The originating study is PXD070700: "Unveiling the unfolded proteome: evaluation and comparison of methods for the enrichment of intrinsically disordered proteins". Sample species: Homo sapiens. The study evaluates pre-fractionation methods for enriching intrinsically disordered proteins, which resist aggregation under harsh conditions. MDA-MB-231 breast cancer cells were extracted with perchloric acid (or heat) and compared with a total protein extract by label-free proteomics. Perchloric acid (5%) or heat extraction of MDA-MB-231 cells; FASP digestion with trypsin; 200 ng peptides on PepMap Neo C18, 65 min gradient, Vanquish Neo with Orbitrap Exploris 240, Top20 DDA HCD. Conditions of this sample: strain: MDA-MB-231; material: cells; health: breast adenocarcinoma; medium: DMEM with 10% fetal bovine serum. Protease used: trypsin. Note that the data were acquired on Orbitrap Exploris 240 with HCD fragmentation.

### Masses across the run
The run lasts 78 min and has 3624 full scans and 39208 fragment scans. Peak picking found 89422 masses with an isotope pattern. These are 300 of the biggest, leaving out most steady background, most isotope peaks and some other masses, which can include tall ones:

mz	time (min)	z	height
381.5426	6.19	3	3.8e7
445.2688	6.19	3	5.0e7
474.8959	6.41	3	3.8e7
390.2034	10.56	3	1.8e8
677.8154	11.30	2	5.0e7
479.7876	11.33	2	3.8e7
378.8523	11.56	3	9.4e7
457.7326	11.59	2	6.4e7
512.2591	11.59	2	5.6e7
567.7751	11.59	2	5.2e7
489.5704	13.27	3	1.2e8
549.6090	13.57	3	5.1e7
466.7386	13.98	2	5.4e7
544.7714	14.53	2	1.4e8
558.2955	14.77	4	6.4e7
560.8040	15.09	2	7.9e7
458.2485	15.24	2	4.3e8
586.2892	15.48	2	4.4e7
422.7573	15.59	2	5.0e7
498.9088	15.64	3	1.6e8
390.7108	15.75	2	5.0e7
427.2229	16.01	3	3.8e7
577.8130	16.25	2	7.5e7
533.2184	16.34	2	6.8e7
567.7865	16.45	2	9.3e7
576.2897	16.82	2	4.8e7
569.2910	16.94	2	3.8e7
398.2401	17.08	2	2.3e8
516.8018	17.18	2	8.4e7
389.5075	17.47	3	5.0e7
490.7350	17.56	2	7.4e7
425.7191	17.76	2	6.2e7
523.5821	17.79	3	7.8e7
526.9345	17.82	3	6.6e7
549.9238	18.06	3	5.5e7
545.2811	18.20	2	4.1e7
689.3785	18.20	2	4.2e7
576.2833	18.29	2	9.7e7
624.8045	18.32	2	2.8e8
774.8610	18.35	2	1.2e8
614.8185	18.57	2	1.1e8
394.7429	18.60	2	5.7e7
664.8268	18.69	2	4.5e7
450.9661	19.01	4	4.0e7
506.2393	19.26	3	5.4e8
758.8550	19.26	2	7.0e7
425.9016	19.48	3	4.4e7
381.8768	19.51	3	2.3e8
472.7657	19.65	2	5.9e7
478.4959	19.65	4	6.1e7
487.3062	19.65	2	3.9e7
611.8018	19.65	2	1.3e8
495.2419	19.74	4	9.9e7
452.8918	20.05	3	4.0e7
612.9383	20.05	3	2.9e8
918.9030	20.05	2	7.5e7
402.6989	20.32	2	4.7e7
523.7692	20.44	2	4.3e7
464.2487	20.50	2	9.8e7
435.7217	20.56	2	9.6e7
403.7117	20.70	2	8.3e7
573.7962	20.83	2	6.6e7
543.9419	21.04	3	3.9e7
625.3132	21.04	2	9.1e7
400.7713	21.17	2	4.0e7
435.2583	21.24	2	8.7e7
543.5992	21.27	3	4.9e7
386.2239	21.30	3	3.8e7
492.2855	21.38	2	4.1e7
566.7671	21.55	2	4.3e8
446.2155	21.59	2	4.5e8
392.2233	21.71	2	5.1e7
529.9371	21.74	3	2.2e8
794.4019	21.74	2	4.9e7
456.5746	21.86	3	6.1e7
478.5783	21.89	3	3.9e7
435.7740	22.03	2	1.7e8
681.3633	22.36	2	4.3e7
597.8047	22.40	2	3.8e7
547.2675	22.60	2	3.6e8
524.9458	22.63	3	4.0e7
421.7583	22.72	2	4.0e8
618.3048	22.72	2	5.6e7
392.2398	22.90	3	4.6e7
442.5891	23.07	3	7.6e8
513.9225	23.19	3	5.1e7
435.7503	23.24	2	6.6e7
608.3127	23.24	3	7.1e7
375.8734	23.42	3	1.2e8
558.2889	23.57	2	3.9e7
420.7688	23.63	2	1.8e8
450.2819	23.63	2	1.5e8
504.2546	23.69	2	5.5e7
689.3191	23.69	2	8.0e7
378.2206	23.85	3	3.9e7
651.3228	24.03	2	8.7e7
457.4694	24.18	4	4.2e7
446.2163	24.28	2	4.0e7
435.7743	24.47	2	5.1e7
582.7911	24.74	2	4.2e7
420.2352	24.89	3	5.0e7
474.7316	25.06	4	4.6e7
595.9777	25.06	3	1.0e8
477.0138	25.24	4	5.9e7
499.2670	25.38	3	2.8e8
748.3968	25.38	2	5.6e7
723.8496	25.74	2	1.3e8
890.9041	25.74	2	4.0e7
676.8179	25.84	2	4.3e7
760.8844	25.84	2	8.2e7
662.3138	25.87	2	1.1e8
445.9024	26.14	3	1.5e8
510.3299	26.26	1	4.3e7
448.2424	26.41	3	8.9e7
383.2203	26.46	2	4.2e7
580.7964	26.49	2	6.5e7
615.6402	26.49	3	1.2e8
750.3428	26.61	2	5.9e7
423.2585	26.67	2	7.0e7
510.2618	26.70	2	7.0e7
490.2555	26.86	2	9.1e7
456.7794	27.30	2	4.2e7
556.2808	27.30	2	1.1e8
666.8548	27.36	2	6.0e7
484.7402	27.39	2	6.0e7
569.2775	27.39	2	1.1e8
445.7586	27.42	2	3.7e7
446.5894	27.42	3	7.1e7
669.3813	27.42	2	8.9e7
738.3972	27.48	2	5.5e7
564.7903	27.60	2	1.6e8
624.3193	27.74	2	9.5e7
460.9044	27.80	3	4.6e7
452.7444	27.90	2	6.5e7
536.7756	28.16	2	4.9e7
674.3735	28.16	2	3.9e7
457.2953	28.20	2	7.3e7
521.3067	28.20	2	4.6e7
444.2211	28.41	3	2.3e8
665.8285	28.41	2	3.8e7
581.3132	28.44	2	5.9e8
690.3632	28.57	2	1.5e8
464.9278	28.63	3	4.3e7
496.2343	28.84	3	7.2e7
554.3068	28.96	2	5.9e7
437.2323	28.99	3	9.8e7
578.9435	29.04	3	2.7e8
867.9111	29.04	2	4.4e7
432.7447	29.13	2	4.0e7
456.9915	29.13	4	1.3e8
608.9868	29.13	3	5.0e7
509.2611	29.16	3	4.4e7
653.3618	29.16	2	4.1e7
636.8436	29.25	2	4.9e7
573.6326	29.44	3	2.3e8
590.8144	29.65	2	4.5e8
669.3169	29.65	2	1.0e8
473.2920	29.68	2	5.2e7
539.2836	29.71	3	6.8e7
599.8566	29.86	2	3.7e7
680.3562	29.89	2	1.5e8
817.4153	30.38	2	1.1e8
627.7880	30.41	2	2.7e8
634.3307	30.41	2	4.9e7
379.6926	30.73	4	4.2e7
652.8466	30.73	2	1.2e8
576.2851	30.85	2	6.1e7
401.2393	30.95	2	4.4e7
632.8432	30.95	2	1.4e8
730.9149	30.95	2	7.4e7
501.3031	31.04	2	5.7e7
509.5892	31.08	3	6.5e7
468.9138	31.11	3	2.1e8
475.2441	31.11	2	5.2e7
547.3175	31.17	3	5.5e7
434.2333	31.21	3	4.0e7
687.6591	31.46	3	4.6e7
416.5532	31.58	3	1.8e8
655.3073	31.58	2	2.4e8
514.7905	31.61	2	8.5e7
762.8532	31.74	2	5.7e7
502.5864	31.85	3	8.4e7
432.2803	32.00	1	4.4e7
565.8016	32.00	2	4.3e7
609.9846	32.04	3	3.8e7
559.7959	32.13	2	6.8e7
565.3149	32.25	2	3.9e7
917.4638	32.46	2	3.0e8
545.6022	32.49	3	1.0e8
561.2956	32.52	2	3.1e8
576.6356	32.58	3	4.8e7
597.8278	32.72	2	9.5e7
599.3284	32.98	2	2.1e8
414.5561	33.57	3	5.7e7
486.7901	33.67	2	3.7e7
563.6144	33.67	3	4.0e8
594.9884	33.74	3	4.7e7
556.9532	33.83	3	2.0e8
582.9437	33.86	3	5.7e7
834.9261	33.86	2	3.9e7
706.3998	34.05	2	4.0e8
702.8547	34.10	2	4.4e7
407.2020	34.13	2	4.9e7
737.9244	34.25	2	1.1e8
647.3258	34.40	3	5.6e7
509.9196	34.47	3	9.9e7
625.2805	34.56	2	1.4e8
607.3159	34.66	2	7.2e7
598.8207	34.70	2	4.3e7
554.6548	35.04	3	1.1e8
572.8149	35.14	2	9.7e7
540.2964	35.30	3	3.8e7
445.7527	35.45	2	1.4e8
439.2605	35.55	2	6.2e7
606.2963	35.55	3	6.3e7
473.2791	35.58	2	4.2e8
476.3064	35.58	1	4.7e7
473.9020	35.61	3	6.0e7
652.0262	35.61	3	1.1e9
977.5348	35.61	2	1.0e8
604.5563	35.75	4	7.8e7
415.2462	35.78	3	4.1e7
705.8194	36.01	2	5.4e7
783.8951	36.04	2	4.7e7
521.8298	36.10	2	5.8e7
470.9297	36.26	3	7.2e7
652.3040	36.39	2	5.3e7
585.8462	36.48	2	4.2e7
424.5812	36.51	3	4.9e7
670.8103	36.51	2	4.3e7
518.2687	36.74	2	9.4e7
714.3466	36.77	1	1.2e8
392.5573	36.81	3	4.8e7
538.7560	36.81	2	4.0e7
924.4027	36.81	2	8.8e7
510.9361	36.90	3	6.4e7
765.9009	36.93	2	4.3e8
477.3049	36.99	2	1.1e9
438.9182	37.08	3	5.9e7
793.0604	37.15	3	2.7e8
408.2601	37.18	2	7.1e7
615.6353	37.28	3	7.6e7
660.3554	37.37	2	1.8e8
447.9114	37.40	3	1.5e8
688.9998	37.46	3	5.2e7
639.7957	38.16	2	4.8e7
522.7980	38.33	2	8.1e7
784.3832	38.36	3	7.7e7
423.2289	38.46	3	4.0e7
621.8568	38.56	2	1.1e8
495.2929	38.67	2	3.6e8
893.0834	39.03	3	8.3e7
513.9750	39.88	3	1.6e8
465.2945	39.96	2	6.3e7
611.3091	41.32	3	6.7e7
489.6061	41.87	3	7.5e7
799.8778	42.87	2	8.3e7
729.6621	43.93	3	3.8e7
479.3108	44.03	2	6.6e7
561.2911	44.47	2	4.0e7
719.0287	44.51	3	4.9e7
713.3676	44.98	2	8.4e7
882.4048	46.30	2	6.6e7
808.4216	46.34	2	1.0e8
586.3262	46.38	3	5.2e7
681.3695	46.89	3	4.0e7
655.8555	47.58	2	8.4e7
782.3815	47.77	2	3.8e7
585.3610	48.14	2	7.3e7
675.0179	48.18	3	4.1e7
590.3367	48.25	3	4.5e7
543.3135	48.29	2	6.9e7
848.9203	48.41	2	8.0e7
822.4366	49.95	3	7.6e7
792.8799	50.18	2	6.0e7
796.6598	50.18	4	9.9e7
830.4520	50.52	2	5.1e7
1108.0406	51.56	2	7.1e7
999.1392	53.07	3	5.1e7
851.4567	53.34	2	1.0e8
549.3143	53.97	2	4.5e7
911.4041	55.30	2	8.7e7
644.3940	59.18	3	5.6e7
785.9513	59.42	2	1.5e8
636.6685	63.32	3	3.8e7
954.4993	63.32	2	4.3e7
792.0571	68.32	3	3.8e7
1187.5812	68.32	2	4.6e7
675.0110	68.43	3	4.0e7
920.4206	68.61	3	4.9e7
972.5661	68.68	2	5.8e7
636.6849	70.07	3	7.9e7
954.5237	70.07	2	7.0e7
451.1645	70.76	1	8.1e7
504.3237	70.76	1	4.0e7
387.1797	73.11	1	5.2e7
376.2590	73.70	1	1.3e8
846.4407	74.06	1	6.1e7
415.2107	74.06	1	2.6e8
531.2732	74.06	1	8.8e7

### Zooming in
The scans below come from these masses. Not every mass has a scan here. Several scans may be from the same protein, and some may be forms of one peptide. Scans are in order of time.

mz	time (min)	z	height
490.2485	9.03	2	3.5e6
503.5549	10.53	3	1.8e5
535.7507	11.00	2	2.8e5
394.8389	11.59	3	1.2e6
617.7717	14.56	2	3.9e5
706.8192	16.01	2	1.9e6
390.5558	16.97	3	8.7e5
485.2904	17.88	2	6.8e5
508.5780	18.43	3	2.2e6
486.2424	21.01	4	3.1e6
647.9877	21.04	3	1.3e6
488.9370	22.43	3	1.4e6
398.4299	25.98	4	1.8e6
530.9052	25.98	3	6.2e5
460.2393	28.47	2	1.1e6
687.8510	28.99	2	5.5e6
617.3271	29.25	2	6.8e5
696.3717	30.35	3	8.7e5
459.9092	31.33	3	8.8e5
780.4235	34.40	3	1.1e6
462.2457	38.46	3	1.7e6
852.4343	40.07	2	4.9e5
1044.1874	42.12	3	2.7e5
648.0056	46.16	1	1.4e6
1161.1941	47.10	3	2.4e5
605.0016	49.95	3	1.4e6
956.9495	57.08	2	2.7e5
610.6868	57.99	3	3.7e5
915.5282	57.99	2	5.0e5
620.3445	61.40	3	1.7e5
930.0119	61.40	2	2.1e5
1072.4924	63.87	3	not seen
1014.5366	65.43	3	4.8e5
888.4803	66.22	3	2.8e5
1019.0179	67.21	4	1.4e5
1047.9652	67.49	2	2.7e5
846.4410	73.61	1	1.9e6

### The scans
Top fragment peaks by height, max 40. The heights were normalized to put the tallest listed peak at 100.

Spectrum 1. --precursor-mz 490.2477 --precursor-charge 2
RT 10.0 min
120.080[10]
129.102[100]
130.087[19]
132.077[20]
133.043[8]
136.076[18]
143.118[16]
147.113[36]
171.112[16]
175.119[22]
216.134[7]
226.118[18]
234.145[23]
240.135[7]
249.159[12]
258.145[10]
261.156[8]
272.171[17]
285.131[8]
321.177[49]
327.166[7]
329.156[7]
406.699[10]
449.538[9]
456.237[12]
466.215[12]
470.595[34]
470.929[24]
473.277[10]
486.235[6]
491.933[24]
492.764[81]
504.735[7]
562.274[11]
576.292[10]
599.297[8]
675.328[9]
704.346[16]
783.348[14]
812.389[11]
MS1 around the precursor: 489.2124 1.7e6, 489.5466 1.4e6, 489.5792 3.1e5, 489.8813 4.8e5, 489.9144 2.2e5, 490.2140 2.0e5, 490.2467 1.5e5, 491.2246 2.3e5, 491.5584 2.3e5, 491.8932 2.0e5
Fragment annotation: none made
Proposed sequence: not identified

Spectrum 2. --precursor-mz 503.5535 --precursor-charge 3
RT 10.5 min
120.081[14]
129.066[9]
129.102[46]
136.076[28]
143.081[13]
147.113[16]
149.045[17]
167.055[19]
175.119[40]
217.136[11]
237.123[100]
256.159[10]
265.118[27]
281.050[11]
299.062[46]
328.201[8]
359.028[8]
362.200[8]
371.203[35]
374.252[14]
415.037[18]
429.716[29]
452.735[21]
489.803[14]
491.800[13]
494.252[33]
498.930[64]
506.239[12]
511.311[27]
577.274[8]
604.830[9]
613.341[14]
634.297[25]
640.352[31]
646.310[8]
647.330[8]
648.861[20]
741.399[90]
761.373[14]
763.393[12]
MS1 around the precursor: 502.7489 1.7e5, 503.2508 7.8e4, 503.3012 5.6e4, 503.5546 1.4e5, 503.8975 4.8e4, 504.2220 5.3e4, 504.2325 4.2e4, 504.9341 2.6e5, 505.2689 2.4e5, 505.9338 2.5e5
Fragment annotation: 175.119 -> y1 +R | 506.239 -> y4 +AEM | 577.274 -> y5 +A | 634.297 -> y6 +G
Proposed sequence: KEEEC[+57.0215]QAGAAEMR
Probability: 0.90
Also possible: none found
From: CDK5 regulatory subunit-associated protein 3 (CDK5RAP3, Q96JB5)

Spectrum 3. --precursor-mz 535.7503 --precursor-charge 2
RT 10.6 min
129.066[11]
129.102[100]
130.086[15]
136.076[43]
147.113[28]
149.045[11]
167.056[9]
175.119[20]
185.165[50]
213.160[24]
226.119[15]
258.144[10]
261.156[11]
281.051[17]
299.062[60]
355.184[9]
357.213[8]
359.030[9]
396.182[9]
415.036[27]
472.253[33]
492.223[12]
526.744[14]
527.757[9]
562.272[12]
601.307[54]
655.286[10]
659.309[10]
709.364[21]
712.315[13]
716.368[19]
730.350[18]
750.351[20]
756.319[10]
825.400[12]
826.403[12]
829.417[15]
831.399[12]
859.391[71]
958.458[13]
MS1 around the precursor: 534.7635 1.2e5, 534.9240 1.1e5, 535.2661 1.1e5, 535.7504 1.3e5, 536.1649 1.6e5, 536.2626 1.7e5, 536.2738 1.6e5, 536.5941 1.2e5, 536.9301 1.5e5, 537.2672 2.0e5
Fragment annotation: 147.113 -> y1 +K | 261.156 -> y2 +N | 492.223 -> y4 +AC[+57.0215] | 655.286 -> y5 +Y | 129.102 -> y1-H2O | 130.086 -> y1-NH3 | 526.744 -> p-H2O(2+) | 136.076 -> Y immonium
Proposed sequence: QSVTYAC[+57.0215]NK
Probability: 0.99
Also possible: none found
From: Complement decay-accelerating factor (CD55, P08174)

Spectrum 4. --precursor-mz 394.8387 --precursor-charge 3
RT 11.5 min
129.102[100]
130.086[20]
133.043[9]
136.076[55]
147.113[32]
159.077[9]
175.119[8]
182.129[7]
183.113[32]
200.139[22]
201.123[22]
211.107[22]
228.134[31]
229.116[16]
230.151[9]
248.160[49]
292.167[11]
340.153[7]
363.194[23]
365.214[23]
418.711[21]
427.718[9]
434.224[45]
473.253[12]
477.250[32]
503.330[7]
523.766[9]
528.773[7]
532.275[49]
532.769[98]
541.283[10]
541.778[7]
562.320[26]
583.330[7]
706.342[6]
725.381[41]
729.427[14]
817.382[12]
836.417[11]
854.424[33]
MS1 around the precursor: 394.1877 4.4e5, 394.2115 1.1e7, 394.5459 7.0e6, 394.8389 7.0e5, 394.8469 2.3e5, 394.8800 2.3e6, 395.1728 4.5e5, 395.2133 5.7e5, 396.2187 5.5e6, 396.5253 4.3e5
Fragment annotation: none made
Proposed sequence: unknown

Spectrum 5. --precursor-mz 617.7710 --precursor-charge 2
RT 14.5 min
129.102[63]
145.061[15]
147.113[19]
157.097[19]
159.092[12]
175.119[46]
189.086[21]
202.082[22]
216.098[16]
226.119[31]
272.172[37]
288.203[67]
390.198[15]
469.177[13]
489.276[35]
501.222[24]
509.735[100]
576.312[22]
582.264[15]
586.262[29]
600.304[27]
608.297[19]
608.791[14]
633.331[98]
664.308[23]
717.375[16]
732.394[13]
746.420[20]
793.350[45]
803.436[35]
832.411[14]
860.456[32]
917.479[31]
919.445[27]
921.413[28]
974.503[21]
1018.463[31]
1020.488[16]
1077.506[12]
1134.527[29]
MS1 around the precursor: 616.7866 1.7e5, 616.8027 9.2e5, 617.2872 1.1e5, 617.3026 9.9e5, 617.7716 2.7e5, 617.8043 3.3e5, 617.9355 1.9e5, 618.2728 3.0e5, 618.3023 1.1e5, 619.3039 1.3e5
Fragment annotation: 175.119 -> y1 +R | 664.308 -> y5 | 793.350 -> y6 +E | 921.413 -> y7 +Q | 1018.463 -> y8 +P | 509.735 -> y8(2+) | 501.222 -> y8-NH3(2+) | 189.086 -> a2
Proposed sequence: DTPQEMEQTR
Probability: 0.99
Also possible: none found
From: Cullin-2 (CUL2, Q13617)

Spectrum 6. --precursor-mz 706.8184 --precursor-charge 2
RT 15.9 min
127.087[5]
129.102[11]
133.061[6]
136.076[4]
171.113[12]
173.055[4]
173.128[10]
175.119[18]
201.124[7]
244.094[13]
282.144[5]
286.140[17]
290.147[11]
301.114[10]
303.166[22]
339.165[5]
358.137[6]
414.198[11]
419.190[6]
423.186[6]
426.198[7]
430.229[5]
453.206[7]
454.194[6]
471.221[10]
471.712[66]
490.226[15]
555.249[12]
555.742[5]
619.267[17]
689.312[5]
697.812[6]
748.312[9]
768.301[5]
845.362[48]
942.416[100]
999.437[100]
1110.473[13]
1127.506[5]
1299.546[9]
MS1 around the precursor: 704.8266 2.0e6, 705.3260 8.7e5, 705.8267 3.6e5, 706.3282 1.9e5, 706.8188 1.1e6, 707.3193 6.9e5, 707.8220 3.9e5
Fragment annotation: 175.119 -> y1 +R | 290.147 -> y2 +D | 419.190 -> y3 +E | 490.226 -> y4 +A | 619.267 -> y5 +E | 748.312 -> y6 +E | 845.362 -> y7 +P | 423.186 -> y7(2+) | 942.416 -> y8 +P | 471.712 -> y8(2+) | 999.437 -> y9 +G | 1127.506 -> y10 +Q | 1299.546 -> y12 +GD | 171.113 -> b2 +LG | 286.140 -> b3 +D | 414.198 -> b4 +Q | 471.221 -> b5 +G | 1110.473 -> y10-NH3 | 555.249 -> y10-H2O(2+) | 555.742 -> y10-NH3(2+) | 453.206 -> b5-H2O | 454.194 -> b5-NH3 | 697.812 -> p-H2O(2+) | 173.055 -> int GD | 244.094 -> int DQ | 301.114 -> int GDQ | 358.137 -> int GDQG
Proposed sequence: LGDQGPPEEAEDR
Probability: 0.99
Also possible: none found
From: Podocalyxin (PODXL, O00592)

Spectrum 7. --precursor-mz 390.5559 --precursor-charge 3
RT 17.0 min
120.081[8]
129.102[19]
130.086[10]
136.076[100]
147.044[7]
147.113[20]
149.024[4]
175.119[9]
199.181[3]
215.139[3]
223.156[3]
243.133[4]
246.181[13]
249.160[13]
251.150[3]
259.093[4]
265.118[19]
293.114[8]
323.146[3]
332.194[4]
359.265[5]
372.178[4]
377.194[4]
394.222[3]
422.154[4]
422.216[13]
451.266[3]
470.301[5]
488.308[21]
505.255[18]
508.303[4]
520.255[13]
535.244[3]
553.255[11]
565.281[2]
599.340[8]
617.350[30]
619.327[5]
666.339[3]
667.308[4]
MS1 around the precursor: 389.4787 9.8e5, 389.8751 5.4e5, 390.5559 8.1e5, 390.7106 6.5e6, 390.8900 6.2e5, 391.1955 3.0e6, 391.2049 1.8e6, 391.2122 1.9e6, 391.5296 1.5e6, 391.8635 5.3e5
Fragment annotation: 175.119 -> y1 +R | 508.303 -> y4 +PHV | 251.150 -> b2 +HI | 451.266 -> b4 +IS | 394.222 -> y3-NH3 | 223.156 -> a2
Proposed sequence: HIISPNPHVR
Probability: 0.90
Also possible: none found
From: Proteasome adapter and scaffold protein ECM29 (ECPAS, Q5VYK3)

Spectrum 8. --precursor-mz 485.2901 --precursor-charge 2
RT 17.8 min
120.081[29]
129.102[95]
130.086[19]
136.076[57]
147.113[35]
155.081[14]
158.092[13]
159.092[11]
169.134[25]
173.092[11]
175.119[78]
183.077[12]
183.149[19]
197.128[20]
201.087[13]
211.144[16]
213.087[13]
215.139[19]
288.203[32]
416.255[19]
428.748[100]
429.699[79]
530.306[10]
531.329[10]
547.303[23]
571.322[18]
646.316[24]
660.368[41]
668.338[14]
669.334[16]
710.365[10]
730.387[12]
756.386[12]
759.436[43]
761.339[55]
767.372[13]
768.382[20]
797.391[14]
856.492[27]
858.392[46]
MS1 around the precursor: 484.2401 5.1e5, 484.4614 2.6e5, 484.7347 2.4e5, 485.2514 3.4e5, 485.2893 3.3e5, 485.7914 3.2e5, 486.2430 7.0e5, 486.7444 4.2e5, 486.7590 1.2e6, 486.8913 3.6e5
Fragment annotation: 175.119 -> y1 +R | 288.203 -> y2 +I | 531.329 -> y4 +DK | 660.368 -> y5 +E | 759.436 -> y6 +V | 856.492 -> y7 +P | 428.748 -> y7(2+) | 211.144 -> b2 +LP | 158.092 -> y1-NH3 | 183.149 -> a2
Proposed sequence: LPVEDKIR
Probability: 0.99
Also possible: none found
From: C-1-tetrahydrofolate synthase, cytoplasmic (MTHFD1, P11586)

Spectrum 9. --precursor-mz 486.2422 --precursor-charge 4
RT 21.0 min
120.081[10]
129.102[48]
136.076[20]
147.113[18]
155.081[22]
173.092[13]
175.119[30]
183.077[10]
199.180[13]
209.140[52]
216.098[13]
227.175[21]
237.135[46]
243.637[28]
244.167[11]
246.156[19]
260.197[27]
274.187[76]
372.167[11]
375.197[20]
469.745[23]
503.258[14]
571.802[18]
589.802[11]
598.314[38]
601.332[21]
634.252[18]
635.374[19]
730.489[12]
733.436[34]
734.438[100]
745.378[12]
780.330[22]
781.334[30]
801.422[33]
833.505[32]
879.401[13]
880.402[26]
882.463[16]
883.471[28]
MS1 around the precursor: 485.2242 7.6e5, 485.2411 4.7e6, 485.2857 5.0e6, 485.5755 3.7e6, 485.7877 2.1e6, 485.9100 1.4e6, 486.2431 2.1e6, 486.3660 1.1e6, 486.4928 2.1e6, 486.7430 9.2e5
Fragment annotation: 175.119 -> y1 +R | 246.156 -> y2 +A | 375.197 -> y3 +E | 503.258 -> y4 +Q | 801.422 -> y7 +GQL | 469.745 -> y8(2+) +H | 598.314 -> y11(2+) +SGL | 634.252 -> b5 | 589.802 -> y11-NH3(2+)
Proposed sequence: SKC[+57.0215]EELSGLHGQLQEAR
Probability: 0.99
Also possible: none found
From: Ribosome-binding protein 1 (RRBP1, Q9P2E9)

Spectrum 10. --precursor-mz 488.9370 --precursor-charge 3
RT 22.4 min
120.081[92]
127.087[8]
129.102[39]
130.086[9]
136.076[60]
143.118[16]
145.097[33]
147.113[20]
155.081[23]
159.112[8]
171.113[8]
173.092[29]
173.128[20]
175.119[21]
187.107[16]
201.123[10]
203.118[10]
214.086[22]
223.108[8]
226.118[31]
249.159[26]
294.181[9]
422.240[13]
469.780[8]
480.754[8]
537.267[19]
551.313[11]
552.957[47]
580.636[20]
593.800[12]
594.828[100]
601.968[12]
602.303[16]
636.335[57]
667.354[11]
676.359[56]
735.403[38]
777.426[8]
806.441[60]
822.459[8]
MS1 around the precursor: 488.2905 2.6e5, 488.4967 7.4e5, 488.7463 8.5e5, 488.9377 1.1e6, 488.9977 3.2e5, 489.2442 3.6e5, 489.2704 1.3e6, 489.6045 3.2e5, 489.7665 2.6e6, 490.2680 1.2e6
Fragment annotation: 175.119 -> y1 +R | 469.780 -> y8(2+) | 551.313 -> y9(2+) +Y | 594.828 -> y10(2+) +S | 676.359 -> y11(2+) +Y | 822.459 -> y7-NH3 | 667.354 -> y11-H2O(2+) | 249.159 -> a2 | 136.076 -> Y immonium
Proposed sequence: IYSYVVSRPQPR
Probability: 0.90
Also possible: none found
From: FAS-associated factor 2 (FAF2, Q96CS3)
Likely co-fragmented peptide: ATAVVDGAFK (2+), giving 147.113 -> y1 | 173.092 -> b2 | 294.181 -> y2 | 422.240 -> y4 | 537.267 -> y5 | 636.335 -> y6 | 735.403 -> y7 | 806.441 -> y8

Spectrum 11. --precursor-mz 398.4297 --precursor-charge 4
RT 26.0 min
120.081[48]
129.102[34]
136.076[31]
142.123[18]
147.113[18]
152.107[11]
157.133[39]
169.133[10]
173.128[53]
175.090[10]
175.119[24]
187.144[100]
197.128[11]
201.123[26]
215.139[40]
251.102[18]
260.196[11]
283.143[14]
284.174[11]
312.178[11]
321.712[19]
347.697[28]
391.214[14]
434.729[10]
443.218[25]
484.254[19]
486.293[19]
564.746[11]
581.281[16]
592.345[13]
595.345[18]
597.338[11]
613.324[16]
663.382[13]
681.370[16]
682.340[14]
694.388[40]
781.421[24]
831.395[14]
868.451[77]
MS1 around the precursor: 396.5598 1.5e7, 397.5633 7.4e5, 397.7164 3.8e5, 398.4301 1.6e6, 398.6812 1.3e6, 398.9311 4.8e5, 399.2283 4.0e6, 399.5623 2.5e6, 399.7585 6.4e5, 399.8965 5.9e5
Fragment annotation: 175.119 -> y1 +R | 312.178 -> y2 +H | 443.218 -> y3 +M | 613.324 -> y5 +GI | 831.395 -> y7 +SM | 564.746 -> y9(2+) +C[+57.0215]H | 157.133 -> a2 | 136.076 -> Y immonium
Proposed sequence: ALDYC[+57.0215]HSMGIMHR
Probability: 0.99
Also possible: none found
From: Casein kinase II subunit alpha (CSNK2A1, P68400) (or a close relative)
Likely co-fragmented peptide: LTISSPLEAHK (3+), giving 147.113 -> y1 | 215.139 -> b2 | 284.174 -> y2 | 484.254 -> y4 | 597.338 -> y5 | 694.388 -> y6 | 781.421 -> y7 | 868.451 -> y8

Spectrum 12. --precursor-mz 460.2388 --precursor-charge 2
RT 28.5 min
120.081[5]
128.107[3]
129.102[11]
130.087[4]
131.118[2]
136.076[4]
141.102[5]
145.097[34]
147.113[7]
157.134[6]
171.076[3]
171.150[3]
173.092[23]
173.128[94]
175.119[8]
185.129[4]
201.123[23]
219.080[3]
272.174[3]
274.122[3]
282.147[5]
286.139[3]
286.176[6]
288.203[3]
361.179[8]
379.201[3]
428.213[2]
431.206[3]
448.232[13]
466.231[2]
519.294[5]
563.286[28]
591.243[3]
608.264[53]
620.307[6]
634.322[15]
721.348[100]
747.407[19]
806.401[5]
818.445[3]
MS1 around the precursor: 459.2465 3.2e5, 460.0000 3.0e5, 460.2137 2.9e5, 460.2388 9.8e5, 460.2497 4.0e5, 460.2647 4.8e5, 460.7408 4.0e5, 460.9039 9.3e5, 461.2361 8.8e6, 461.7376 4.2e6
Fragment annotation: 147.113 -> y1 +K | 620.307 -> y5 | 806.401 -> y6 +W | 431.206 -> b3 +LWM | 129.102 -> y1-H2O | 130.087 -> y1-NH3 | 272.174 -> a2
Proposed sequence: LWMNVEK
Probability: 0.90
Also possible: none found
From: CUB domain-containing protein 1 (CDCP1, Q9H5V8)

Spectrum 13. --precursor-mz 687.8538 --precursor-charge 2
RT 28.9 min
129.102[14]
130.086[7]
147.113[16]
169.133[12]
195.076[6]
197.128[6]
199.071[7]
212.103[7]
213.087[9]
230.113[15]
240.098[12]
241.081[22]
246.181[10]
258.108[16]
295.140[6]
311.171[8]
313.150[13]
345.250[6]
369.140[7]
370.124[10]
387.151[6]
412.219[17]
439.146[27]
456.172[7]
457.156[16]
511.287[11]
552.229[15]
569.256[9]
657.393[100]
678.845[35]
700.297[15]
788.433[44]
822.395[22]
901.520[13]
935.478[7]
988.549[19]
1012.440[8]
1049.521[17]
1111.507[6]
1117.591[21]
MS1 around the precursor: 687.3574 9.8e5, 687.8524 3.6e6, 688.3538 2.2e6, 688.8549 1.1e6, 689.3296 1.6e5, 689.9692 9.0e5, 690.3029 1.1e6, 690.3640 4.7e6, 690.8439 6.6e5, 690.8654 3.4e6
Fragment annotation: 147.113 -> y1 +K | 246.181 -> y2 +V | 345.250 -> y3 +V | 657.393 -> y6 +PSQ | 788.433 -> y7 +M | 901.520 -> y8 +L | 988.549 -> y9 +S | 1117.591 -> y10 +E | 258.108 -> b2 +QE | 387.151 -> b3 +E | 129.102 -> y1-H2O | 130.086 -> y1-NH3 | 240.098 -> b2-H2O | 241.081 -> b2-NH3 | 369.140 -> b3-H2O | 370.124 -> b3-NH3 | 456.172 -> b4-H2O | 457.156 -> b4-NH3 | 569.256 -> b5-H2O | 700.297 -> b6-H2O | 1012.440 -> b9-H2O | 1111.507 -> b10-H2O | 230.113 -> a2 | 678.845 -> p-H2O(2+) | 295.140 -> int PSQ-H2O | 313.150 -> int PSQ | 412.219 -> int PSQV | 511.287 -> int PSQVV
Proposed sequence: QEESLMPSQVVK
Probability: 0.99
Also possible: none found
From: EH domain-containing protein 1 (EHD1, Q9H4M9)

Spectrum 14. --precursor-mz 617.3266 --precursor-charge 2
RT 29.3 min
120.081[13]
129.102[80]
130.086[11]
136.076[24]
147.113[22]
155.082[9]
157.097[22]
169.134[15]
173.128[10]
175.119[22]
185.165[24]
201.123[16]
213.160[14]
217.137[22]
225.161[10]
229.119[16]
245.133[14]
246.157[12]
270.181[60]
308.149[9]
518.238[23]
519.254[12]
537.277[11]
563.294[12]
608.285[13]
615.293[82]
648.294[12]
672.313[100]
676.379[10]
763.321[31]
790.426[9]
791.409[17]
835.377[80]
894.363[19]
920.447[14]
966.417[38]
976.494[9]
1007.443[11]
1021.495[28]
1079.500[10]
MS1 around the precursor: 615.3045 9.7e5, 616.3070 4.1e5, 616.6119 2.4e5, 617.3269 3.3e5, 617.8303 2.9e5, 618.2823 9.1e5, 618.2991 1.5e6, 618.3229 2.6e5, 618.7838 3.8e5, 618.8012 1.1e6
Fragment annotation: 147.113 -> y1 +K | 791.409 -> y7 | 920.447 -> y8 +E | 201.123 -> b2 +VT | 129.102 -> y1-H2O | 130.086 -> y1-NH3 | 173.128 -> a2
Proposed sequence: VTLEARNSSEK
Probability: 0.90
Also possible: none found
From: Coilin (COIL, P38432)
Likely co-fragmented peptide: LDLMDEGTDAR (2+), giving 175.119 -> y1 | 229.119 -> b2 | 246.157 -> y2 | 519.254 -> y5 | 648.294 -> y6 | 763.321 -> y7 | 894.363 -> y8 | 1007.443 -> y9

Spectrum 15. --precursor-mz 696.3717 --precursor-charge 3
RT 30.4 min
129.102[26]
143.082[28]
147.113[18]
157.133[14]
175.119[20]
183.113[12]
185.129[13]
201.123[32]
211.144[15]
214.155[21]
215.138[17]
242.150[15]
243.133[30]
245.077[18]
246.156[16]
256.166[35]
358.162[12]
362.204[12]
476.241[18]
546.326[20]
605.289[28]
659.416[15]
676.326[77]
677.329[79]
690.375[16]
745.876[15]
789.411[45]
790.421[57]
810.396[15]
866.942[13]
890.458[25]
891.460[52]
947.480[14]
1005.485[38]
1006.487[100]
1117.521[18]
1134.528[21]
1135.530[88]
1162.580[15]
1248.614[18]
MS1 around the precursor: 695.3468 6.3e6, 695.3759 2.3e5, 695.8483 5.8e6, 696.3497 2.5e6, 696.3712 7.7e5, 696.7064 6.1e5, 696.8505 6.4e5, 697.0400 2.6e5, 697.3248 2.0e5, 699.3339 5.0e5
Fragment annotation: 147.113 -> y1 +K | 690.375 -> y6 | 947.480 -> y9 +DAA | 745.876 -> y14(2+) | 810.396 -> y15(2+) +E | 866.942 -> y16(2+) +L | 242.150 -> b2 +QL | 129.102 -> y1-H2O | 214.155 -> a2
Proposed sequence: QLLLESQSQLDAAKSEAQK
Probability: 0.90
Also possible: none found
From: Ribosome-binding protein 1 (RRBP1, Q9P2E9)
Likely co-fragmented peptide: AALEDTLAETEAR (2+), giving 143.082 -> b2 | 175.119 -> y1 | 246.156 -> y2 | 256.166 -> b3 | 605.289 -> y5 | 676.326 -> y6 | 789.411 -> y7 | 890.458 -> y8 | 1005.485 -> y9 | 1134.528 -> y10

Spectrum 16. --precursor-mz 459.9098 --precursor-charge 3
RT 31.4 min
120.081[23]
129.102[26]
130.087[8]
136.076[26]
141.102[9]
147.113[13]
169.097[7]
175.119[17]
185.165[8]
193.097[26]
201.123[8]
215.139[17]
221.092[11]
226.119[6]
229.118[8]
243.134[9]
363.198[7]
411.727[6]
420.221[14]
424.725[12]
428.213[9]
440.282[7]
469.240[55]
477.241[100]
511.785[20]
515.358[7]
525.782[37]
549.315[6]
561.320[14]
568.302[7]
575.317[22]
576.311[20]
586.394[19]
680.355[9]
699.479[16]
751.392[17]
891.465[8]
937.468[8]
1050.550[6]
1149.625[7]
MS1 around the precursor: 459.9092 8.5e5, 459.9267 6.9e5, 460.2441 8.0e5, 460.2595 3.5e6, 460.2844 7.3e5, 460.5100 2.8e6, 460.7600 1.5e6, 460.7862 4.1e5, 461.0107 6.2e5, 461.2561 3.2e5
Fragment annotation: 147.113 -> y1 +K | 891.465 -> y7 | 568.302 -> y9(2+) +LM | 243.134 -> b2 +LE | 129.102 -> y1-H2O | 130.087 -> y1-NH3 | 469.240 -> b4-H2O | 215.139 -> a2
Proposed sequence: LELMEKDLC[+57.0215]VK
Probability: 0.90
Also possible: none found
From: FACT complex subunit SSRP1 (SSRP1, Q08945)
Likely co-fragmented peptide: LDKSQIHDIVLVGGSTR (4+), giving 175.119 -> y1 | 229.118 -> b2 | 363.198 -> y3 | 420.221 -> y4 | 477.241 -> y5 | 576.311 -> y6 | 937.468 -> b8 | 1149.625 -> b10

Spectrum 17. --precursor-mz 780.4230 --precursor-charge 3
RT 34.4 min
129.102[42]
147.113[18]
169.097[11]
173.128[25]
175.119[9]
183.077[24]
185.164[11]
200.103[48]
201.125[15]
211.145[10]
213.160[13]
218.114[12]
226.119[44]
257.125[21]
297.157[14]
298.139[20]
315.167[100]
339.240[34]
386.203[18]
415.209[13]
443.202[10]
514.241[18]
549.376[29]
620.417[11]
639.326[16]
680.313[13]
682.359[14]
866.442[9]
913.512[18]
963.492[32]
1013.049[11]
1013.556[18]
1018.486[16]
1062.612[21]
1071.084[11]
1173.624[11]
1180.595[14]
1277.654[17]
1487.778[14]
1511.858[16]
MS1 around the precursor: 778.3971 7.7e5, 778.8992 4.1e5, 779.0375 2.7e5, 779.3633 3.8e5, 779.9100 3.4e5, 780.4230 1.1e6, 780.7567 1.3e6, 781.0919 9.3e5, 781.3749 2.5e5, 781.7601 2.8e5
Fragment annotation: 218.114 -> y2 +QA | 315.167 -> y3 +P | 386.203 -> y4 +A | 682.359 -> y7 +PAQ | 1180.595 -> y12 | 1277.654 -> y13 +P | 639.326 -> y13(2+) | 1487.778 -> y15 +PL | 200.103 -> b2 +AQ | 257.125 -> b3 +G | 443.202 -> b4 +W | 514.241 -> b5 +A | 1062.612 -> b10 | 913.512 -> b18(2+) | 1013.049 -> b20(2+) +QA | 297.157 -> y3-H2O | 298.139 -> y3-NH3 | 183.077 -> b2-NH3 | 415.209 -> a4 | 169.097 -> int AP | 211.145 -> int PL | 226.119 -> int PQ | 339.240 -> int PLK | 549.376 -> int PLKPL | 1013.556 -> b20(2+) isotope
Proposed sequence: AQGWAPLKPLPPSAKDPAQAPQA
Probability: 0.99
Also possible: none found
From: Copine-1 (CPNE1, Q99829)

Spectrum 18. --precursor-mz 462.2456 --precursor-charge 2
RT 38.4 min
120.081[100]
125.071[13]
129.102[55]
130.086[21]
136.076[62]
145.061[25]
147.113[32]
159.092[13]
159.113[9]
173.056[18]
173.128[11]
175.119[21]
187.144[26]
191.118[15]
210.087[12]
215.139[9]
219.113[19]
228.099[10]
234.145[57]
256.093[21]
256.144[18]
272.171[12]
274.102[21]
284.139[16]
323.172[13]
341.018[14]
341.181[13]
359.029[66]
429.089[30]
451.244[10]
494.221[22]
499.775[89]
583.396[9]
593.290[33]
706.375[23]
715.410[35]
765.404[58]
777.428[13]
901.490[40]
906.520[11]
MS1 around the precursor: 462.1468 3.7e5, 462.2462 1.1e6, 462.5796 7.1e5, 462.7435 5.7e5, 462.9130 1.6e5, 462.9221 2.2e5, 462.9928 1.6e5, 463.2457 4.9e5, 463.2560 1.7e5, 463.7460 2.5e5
Fragment annotation: none made
Proposed sequence: no reliable match

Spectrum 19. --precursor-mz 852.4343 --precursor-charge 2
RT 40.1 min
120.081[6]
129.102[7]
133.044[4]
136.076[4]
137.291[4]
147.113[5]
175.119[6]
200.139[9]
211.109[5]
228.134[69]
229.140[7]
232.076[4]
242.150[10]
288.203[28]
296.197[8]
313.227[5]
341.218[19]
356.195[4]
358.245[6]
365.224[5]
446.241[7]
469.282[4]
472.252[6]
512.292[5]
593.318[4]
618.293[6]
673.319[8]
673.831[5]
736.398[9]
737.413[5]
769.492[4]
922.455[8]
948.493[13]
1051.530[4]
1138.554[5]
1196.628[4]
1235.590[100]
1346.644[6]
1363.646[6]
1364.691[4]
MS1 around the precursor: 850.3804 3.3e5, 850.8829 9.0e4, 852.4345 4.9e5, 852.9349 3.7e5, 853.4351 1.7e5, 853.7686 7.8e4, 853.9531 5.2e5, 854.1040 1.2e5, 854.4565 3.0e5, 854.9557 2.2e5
Fragment annotation: 175.119 -> y1 +R | 288.203 -> y2 +I | 736.398 -> y6 | 922.455 -> y8 +AD | 1235.590 -> y11 +PSE | 618.293 -> y11(2+) | 1363.646 -> y12 +Q | 228.134 -> b2 +LN | 341.218 -> b3 +I | 469.282 -> b4 +Q | 673.319 -> y12-H2O(2+) | 211.109 -> b2-NH3 | 200.139 -> a2 | 313.227 -> a3 | 242.150 -> int IQ | 356.195 -> int NIQ | 136.076 -> Y immonium
Proposed sequence: LNIQPSEADYAVDIR
Probability: 0.99
Also possible: none found
From: UDP-glucose:glycoprotein glucosyltransferase 1 (UGGT1, Q9NYU2)

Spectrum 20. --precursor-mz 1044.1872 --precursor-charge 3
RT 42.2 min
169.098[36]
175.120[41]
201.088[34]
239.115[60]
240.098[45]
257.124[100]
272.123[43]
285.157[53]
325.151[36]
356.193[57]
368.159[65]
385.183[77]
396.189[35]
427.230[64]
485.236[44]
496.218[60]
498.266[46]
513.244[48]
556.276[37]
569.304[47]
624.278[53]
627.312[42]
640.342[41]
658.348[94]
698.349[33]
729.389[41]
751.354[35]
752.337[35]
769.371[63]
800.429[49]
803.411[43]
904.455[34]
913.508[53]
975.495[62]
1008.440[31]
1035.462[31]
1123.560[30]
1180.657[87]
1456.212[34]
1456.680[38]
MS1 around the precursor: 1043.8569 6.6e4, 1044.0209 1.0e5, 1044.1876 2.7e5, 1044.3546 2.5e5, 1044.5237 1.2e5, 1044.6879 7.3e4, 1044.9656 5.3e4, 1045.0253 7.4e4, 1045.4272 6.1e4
Fragment annotation: 175.120 -> y1 +R | 257.124 -> b2 +QQ | 385.183 -> b3 +Q | 513.244 -> b4 +Q | 239.115 -> b2-H2O | 240.098 -> b2-NH3 | 368.159 -> b3-NH3 | 496.218 -> b4-NH3
Proposed sequence: QQQQFTEVADHIQLDASIPVTFTKDN[+0.9840]R
Probability: 0.25
Also possible: EAGARGEPSGIEPSGLEEPPGPFVPEAARAR [0.05]
From: E3 ubiquitin-protein ligase TRIM23 (TRIM23, P36406), if the peptide is right

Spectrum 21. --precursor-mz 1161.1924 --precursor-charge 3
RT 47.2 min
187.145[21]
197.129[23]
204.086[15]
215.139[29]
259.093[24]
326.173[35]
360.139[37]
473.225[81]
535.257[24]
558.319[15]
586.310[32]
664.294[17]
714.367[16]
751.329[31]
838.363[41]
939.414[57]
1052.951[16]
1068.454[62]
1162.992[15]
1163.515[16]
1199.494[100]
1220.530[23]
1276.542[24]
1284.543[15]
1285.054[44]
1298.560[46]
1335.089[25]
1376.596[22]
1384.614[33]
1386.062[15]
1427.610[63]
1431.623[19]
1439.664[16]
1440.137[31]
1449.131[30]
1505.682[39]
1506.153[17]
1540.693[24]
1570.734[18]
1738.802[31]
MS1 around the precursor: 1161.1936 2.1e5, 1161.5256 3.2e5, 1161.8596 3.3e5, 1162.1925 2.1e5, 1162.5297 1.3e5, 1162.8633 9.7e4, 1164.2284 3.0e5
Fragment annotation: 535.257 -> y4 | 664.294 -> y5 +E | 751.329 -> y6 +S | 838.363 -> y7 +S | 939.414 -> y8 +T | 1068.454 -> y9 +E | 1199.494 -> y10 +M | 1298.560 -> y11 +V | 1427.610 -> y12 +E | 1540.693 -> y13 +L | 1738.802 -> y15 +PT | 1052.951 -> y18(2+) +HDN | 1162.992 -> y20(2+) +GY | 1284.543 -> y22(2+) +EN | 1384.614 -> y24(2+) +TV | 215.139 -> b2 +LT | 473.225 -> b4 +EE | 586.310 -> b5 +L | 714.367 -> b6 +Q | 1440.137 -> y25-NH3(2+) | 197.129 -> b2-H2O | 326.173 -> b3-H2O | 187.145 -> a2 | 558.319 -> a5 | 259.093 -> int EE | 360.139 -> int TEE | 1285.054 -> y22(2+) isotope
Proposed sequence: LTEELQTVENGYHDNPTLEVMETSSEMQEK
Probability: 0.99
Also possible: none found
From: Podocalyxin (PODXL, O00592)

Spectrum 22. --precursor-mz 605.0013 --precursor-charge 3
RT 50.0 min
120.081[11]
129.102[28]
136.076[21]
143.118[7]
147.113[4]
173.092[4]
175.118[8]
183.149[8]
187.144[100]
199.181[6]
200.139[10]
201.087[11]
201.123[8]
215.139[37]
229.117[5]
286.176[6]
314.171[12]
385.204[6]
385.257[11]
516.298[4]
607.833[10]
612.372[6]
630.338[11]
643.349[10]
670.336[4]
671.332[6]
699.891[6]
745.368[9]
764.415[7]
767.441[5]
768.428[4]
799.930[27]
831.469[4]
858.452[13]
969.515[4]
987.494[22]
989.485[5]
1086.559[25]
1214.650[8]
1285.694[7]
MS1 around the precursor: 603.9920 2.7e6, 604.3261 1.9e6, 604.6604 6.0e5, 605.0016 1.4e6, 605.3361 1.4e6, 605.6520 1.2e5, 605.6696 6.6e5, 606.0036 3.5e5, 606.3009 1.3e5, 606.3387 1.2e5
Fragment annotation: 175.118 -> y1 +R | 385.257 -> y3 +PL | 516.298 -> y4 +M | 630.338 -> y5 +N | 745.368 -> y6 +D | 858.452 -> y7 +L | 987.494 -> y8 +E | 1086.559 -> y9 +V | 1214.650 -> y10 +K | 607.833 -> y10(2+) | 1285.694 -> y11 +A | 643.349 -> y11(2+) | 699.891 -> y12(2+) +I | 764.415 -> y13(2+) +E | 799.930 -> y14(2+) +A | 215.139 -> b2 +TL | 286.176 -> b3 +A | 187.144 -> a2 | 173.092 -> int AE-CO | 200.139 -> int AK | 201.087 -> int AE | 201.123 -> int VE-CO | 229.117 -> int VE | 314.171 -> int LAE
Proposed sequence: TLAEIAKVELDNMPLR
Probability: 0.99
Also possible: none found
From: Non-POU domain-containing octamer-binding protein (NONO, Q15233)

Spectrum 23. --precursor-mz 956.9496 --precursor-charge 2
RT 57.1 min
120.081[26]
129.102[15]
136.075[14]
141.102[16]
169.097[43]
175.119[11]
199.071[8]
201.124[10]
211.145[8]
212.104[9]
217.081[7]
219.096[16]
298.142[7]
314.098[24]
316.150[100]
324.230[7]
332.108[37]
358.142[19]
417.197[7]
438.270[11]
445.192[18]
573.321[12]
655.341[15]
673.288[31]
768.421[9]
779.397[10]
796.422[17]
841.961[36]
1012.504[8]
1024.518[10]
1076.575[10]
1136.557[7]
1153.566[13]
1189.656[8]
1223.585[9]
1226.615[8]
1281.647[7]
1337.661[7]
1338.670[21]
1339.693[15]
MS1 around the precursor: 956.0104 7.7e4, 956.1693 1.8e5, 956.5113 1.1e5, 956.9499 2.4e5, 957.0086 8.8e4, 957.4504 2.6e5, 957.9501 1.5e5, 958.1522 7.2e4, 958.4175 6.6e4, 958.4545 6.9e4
Fragment annotation: 219.096 -> y2 +AE | 316.150 -> y3 +P | 673.288 -> y6 +PME | 217.081 -> b2 +DT | 332.108 -> b3 +D | 445.192 -> b4 +I | 655.341 -> b6 +PL | 768.421 -> b7 +L | 1337.661 -> b12 | 298.142 -> y3-H2O | 199.071 -> b2-H2O | 314.098 -> b3-H2O | 1223.585 -> b11-NH3 | 417.197 -> a4 | 141.102 -> int PA-CO | 169.097 -> int PA | 211.145 -> int IP | 324.230 -> int IPL | 358.142 -> int EPM | 438.270 -> int PLLN
Proposed sequence: DTDIPLLNTQEPMEPAE
Probability: 0.99
Also possible: none found
From: CUB domain-containing protein 1 (CDCP1, Q9H5V8)

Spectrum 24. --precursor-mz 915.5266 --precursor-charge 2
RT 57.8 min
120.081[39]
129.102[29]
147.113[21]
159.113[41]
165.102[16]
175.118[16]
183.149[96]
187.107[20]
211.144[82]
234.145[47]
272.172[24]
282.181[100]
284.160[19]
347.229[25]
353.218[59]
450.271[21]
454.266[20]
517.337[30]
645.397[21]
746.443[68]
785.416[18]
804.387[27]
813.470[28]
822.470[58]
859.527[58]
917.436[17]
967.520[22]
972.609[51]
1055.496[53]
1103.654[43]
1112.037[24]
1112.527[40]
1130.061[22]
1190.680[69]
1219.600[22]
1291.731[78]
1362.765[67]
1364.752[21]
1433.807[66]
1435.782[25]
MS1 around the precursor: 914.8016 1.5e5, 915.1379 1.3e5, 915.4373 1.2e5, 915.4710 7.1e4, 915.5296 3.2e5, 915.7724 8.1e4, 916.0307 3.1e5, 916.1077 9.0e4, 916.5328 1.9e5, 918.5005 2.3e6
Fragment annotation: 147.113 -> y1 +K | 234.145 -> y2 +S | 347.229 -> y3 +I | 517.337 -> y5 +GL | 645.397 -> y6 +Q | 746.443 -> y7 +T | 859.527 -> y8 +I | 972.609 -> y9 +L | 1103.654 -> y10 +M | 1190.680 -> y11 +S | 1291.731 -> y12 +T | 1362.765 -> y13 +A | 1433.807 -> y14 +A | 822.470 -> y16(2+) +PL | 187.107 -> b2 +SV | 284.160 -> b3 +P | 129.102 -> y1-H2O | 813.470 -> y16-H2O(2+) | 450.271 -> b5-H2O | 159.113 -> a2 | 183.149 -> int PL-CO | 211.144 -> int PL | 282.181 -> int PLA | 353.218 -> int PLAA | 454.266 -> int PLAAT
Proposed sequence: SVPLAATSMLITQGLISK
Probability: 0.99
Also possible: none found
From: OCIA domain-containing protein 1 (OCIAD1, Q9NX40)

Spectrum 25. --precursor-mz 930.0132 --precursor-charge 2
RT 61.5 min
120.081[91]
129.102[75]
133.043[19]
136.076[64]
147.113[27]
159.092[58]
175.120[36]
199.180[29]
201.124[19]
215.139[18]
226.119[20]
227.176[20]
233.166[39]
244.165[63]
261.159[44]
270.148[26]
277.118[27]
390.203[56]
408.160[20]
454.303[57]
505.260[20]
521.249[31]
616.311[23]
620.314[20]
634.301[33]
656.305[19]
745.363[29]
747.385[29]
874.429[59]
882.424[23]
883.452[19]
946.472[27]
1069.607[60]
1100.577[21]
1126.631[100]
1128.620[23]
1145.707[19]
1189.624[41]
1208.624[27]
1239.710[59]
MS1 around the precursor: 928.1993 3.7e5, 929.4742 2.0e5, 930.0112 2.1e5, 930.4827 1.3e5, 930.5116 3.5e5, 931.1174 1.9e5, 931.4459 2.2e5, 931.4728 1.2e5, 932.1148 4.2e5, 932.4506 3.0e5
Fragment annotation: 147.113 -> y1 +K | 244.165 -> y2 +P | 454.303 -> y4 +PL | 1069.607 -> y10 | 1126.631 -> y11 +G | 1239.710 -> y12 +L | 261.159 -> b2 +LF | 390.203 -> b3 +E | 521.249 -> b4 +M | 620.314 -> b5 +V | 129.102 -> y1-H2O | 233.166 -> a2 | 226.119 -> int GPA | 277.118 -> int FE | 408.160 -> int FEM | 616.311 -> int PAAYNV | 120.081 -> F immonium | 136.076 -> Y immonium
Proposed sequence: LFEMVLGPAAYNVPLPK
Probability: 0.99
Also possible: none found
From: MICOS complex subunit MIC60 (IMMT, Q16891)

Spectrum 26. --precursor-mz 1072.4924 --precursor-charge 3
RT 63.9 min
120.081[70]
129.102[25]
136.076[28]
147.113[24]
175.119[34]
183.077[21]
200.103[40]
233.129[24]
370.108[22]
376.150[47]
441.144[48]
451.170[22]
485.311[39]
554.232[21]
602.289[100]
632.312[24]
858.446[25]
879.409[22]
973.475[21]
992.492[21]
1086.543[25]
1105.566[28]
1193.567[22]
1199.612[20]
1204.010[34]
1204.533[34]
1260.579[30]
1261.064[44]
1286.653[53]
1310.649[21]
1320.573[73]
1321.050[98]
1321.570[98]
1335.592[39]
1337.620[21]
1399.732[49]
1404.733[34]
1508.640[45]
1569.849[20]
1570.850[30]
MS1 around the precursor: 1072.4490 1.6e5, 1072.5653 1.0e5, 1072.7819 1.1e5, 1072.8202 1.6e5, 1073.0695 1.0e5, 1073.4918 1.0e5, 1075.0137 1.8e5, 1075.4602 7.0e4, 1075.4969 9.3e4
Fragment annotation: 175.119 -> y1 +R | 602.289 -> y5 | 1335.592 -> y11 | 1204.010 -> y21(2+) | 1260.579 -> y22(2+) +L | 1310.649 -> b12 | 120.081 -> F immonium
Proposed sequence: STFFNVLTNSQASAENFPFC[+57.0215]TIDPNESR and a sodium ion in place of a proton (+21.982 Da), position not fixed by the fragments
Probability: 0.40
Also possible: EAPGPLEGAGEAGGEEADEKPPQFVC[+57.0215]REC[+57.0215]K picked at isotope +1 [0.10]
Different peptides fit this precursor.
From: Obg-like ATPase 1 (OLA1, Q9NTK5), if the peptide is right

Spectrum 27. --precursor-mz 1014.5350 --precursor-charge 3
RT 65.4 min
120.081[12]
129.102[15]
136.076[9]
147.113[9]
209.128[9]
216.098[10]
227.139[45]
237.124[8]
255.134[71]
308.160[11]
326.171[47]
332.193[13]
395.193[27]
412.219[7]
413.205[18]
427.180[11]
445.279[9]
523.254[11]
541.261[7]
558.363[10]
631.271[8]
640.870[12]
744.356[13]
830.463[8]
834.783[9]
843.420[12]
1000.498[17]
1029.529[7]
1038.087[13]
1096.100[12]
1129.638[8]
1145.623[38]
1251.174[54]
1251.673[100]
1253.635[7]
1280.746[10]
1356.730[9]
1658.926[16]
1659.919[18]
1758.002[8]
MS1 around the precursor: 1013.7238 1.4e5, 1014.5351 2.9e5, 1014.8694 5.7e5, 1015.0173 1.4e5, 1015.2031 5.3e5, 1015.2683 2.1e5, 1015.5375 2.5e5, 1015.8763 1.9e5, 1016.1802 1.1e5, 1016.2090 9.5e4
Fragment annotation: none made
Proposed sequence: no peptide assigned

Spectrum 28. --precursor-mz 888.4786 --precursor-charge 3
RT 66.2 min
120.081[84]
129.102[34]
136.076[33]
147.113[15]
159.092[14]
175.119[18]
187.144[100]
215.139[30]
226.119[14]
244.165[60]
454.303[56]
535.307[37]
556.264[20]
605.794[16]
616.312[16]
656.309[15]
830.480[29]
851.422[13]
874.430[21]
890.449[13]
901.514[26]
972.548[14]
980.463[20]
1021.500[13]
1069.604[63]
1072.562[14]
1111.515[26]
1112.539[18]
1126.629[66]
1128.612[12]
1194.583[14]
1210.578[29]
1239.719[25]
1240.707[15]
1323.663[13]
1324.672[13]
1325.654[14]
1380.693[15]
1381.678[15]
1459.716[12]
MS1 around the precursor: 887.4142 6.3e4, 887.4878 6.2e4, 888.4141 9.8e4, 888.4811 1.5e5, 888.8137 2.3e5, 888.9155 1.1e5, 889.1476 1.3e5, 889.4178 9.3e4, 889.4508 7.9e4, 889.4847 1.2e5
Against scan 25, this peptide measures about 804.40 Da heavier. Shared peaks include that scan's y1, y2, y4, y10, y11 and y12. Moved by the same mass: that scan's b4 to 1325.654 (b11 here).
Fragment annotation: 147.113 -> y1 +K | 244.165 -> y2 +P | 454.303 -> y4 +PL | 830.480 -> y7 +YNV | 901.514 -> y8 +A | 972.548 -> y9 +A | 1069.604 -> y10 +P | 535.307 -> y10(2+) | 1126.629 -> y11 +G | 1239.719 -> y12 +L | 215.139 -> b2 +TI | 1325.654 -> b11 | 129.102 -> y1-H2O | 187.144 -> a2 | 226.119 -> int GPA | 616.312 -> int PAAYNV | 120.081 -> F immonium | 136.076 -> Y immonium
Proposed sequence: TIPYSDKLFEMVLGPAAYNVPLPK
Probability: 0.99
Also possible: none found
From: MICOS complex subunit MIC60 (IMMT, Q16891)

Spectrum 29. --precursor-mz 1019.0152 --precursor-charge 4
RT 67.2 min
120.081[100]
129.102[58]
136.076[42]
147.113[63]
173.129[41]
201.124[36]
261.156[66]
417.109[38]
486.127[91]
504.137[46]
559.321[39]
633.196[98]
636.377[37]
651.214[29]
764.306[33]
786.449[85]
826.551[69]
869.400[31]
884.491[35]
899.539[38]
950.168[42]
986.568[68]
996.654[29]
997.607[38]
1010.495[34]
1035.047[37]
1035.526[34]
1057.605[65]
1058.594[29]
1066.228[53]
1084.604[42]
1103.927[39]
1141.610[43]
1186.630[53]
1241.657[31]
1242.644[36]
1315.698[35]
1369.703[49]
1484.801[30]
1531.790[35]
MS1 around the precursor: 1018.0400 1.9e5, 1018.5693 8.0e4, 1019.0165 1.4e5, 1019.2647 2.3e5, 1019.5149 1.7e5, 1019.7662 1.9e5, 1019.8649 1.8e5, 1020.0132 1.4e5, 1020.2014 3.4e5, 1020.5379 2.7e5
Fragment annotation: 147.113 -> y1 +K | 826.551 -> y7 | 996.654 -> y9 +GL | 1484.801 -> y13 | 1035.047 -> y18(2+) | 1066.228 -> y28(3+) | 1103.927 -> y29(3+) +L | 1141.610 -> y30(3+) +L | 417.109 -> b4 | 504.137 -> b5 +S | 651.214 -> b6 +F | 764.306 -> b7 +L | 129.102 -> y1-H2O | 486.127 -> b5-H2O | 633.196 -> b6-H2O | 173.129 -> int VT-CO | 201.124 -> int VT | 120.081 -> F immonium
Proposed sequence: C[+39.9949]SEGSFLLTTFPRPVTVEPMDQLDDEEGLPEKLVIK
Probability: 0.35
Also possible: none found
From: Non-POU domain-containing octamer-binding protein (NONO, Q15233), if the peptide is right

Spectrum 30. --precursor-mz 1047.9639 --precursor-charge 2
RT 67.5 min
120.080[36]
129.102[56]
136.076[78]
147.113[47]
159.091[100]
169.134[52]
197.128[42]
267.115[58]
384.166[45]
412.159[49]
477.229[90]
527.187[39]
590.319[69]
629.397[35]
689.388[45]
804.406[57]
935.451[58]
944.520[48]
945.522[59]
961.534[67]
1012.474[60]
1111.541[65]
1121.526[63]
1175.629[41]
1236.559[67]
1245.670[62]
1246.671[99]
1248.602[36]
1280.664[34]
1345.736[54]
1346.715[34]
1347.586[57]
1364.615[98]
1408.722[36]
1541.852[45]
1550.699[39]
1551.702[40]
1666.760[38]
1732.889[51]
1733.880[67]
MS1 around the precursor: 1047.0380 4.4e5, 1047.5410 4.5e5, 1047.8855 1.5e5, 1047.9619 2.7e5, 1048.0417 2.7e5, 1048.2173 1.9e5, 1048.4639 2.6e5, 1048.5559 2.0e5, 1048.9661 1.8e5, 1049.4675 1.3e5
Fragment annotation: 147.113 -> y1 +K | 477.229 -> y5 | 590.319 -> y6 +L | 689.388 -> y7 +V | 804.406 -> y8 +D | 935.451 -> y9 +M | 1121.526 -> y10 +W | 1236.559 -> y11 +D | 1364.615 -> y12 +Q | 1550.699 -> y14 +SV | 129.102 -> y1-H2O | 1347.586 -> y12-NH3 | 412.159 -> b4-H2O | 527.187 -> b5-H2O | 159.091 -> W immonium | 1551.702 -> y14 isotope
Proposed sequence: EGGWDSVQDWMDVLSGGEK
Probability: 0.90
Also possible: none found
From: ATP-binding cassette sub-family D member 3 (ABCD3, P28288)

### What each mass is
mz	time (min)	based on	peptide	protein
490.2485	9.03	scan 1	no label	-
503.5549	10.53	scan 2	KEEEC[+57.0215]QAGAAEMR	CDK5RAP3
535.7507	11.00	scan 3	QSVTYAC[+57.0215]NK	CD55
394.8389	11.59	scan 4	no label	-
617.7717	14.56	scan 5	DTPQEMEQTR	CUL2
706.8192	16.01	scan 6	LGDQGPPEEAEDR	PODXL
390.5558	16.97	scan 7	HIISPNPHVR	ECPAS
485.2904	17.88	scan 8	LPVEDKIR	MTHFD1
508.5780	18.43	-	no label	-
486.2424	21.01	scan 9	SKC[+57.0215]EELSGLHGQLQEAR	RRBP1
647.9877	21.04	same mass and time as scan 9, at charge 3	SKC[+57.0215]EELSGLHGQLQEAR	RRBP1
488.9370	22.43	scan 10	IYSYVVSRPQPR	FAF2
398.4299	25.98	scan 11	ALDYC[+57.0215]HSMGIMHR	CSNK2A1 (or a close relative)
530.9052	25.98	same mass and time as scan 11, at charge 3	ALDYC[+57.0215]HSMGIMHR	CSNK2A1 (or a close relative)
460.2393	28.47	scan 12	LWMNVEK	CDCP1
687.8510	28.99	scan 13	QEESLMPSQVVK	EHD1
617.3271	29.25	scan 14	VTLEARNSSEK	COIL
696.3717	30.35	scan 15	QLLLESQSQLDAAKSEAQK	RRBP1
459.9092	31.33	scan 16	LELMEKDLC[+57.0215]VK	SSRP1
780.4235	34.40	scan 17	AQGWAPLKPLPPSAKDPAQAPQA	CPNE1
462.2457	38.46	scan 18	no label	-
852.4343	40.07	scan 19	LNIQPSEADYAVDIR	UGGT1
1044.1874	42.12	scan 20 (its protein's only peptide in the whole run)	QQQQFTEVADHIQLDASIPVTFTKDN[+0.9840]R (only a guess)	TRIM23, if the peptide is right (rests on one peptide)
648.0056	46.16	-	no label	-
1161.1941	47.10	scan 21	LTEELQTVENGYHDNPTLEVMETSSEMQEK	PODXL
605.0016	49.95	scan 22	TLAEIAKVELDNMPLR	NONO
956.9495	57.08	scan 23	DTDIPLLNTQEPMEPAE	CDCP1
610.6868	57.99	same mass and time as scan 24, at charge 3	SVPLAATSMLITQGLISK	OCIAD1
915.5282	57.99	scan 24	SVPLAATSMLITQGLISK	OCIAD1
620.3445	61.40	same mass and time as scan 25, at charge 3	LFEMVLGPAAYNVPLPK	IMMT
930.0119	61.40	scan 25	LFEMVLGPAAYNVPLPK	IMMT
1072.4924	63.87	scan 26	STFFNVLTNSQASAENFPFC[+57.0215]TIDPNESR, carrying a sodium ion in place of a proton (+21.982 Da) at an undetermined site (only a guess)	OLA1, if the peptide is right
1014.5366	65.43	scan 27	no label	-
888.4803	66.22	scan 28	TIPYSDKLFEMVLGPAAYNVPLPK	IMMT
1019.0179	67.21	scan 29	C[+39.9949]SEGSFLLTTFPRPVTVEPMDQLDDEEGLPEKLVIK (only a guess)	NONO, if the peptide is right
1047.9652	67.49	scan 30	EGGWDSVQDWMDVLSGGEK	ABCD3
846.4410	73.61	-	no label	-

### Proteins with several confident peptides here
- Scans 6 and 21: 2 peptides of Podocalyxin (PODXL, O00592). These scans cover residues 445-457 and 496-525 of its 558 residues.
- Scans 9 and 15: 2 peptides of Ribosome-binding protein 1 (RRBP1, Q9P2E9). These scans cover residues 931-947 and 1228-1246 of its 1410 residues.
- Scans 12 and 23: 2 peptides of CUB domain-containing protein 1 (CDCP1, Q9H5V8). These scans cover residues 407-413 and 820-836 of its 836 residues.
- Scans 25 and 28: 2 peptides of MICOS complex subunit MIC60 (IMMT, Q16891). These scans cover residues 78-101 of its 758 residues.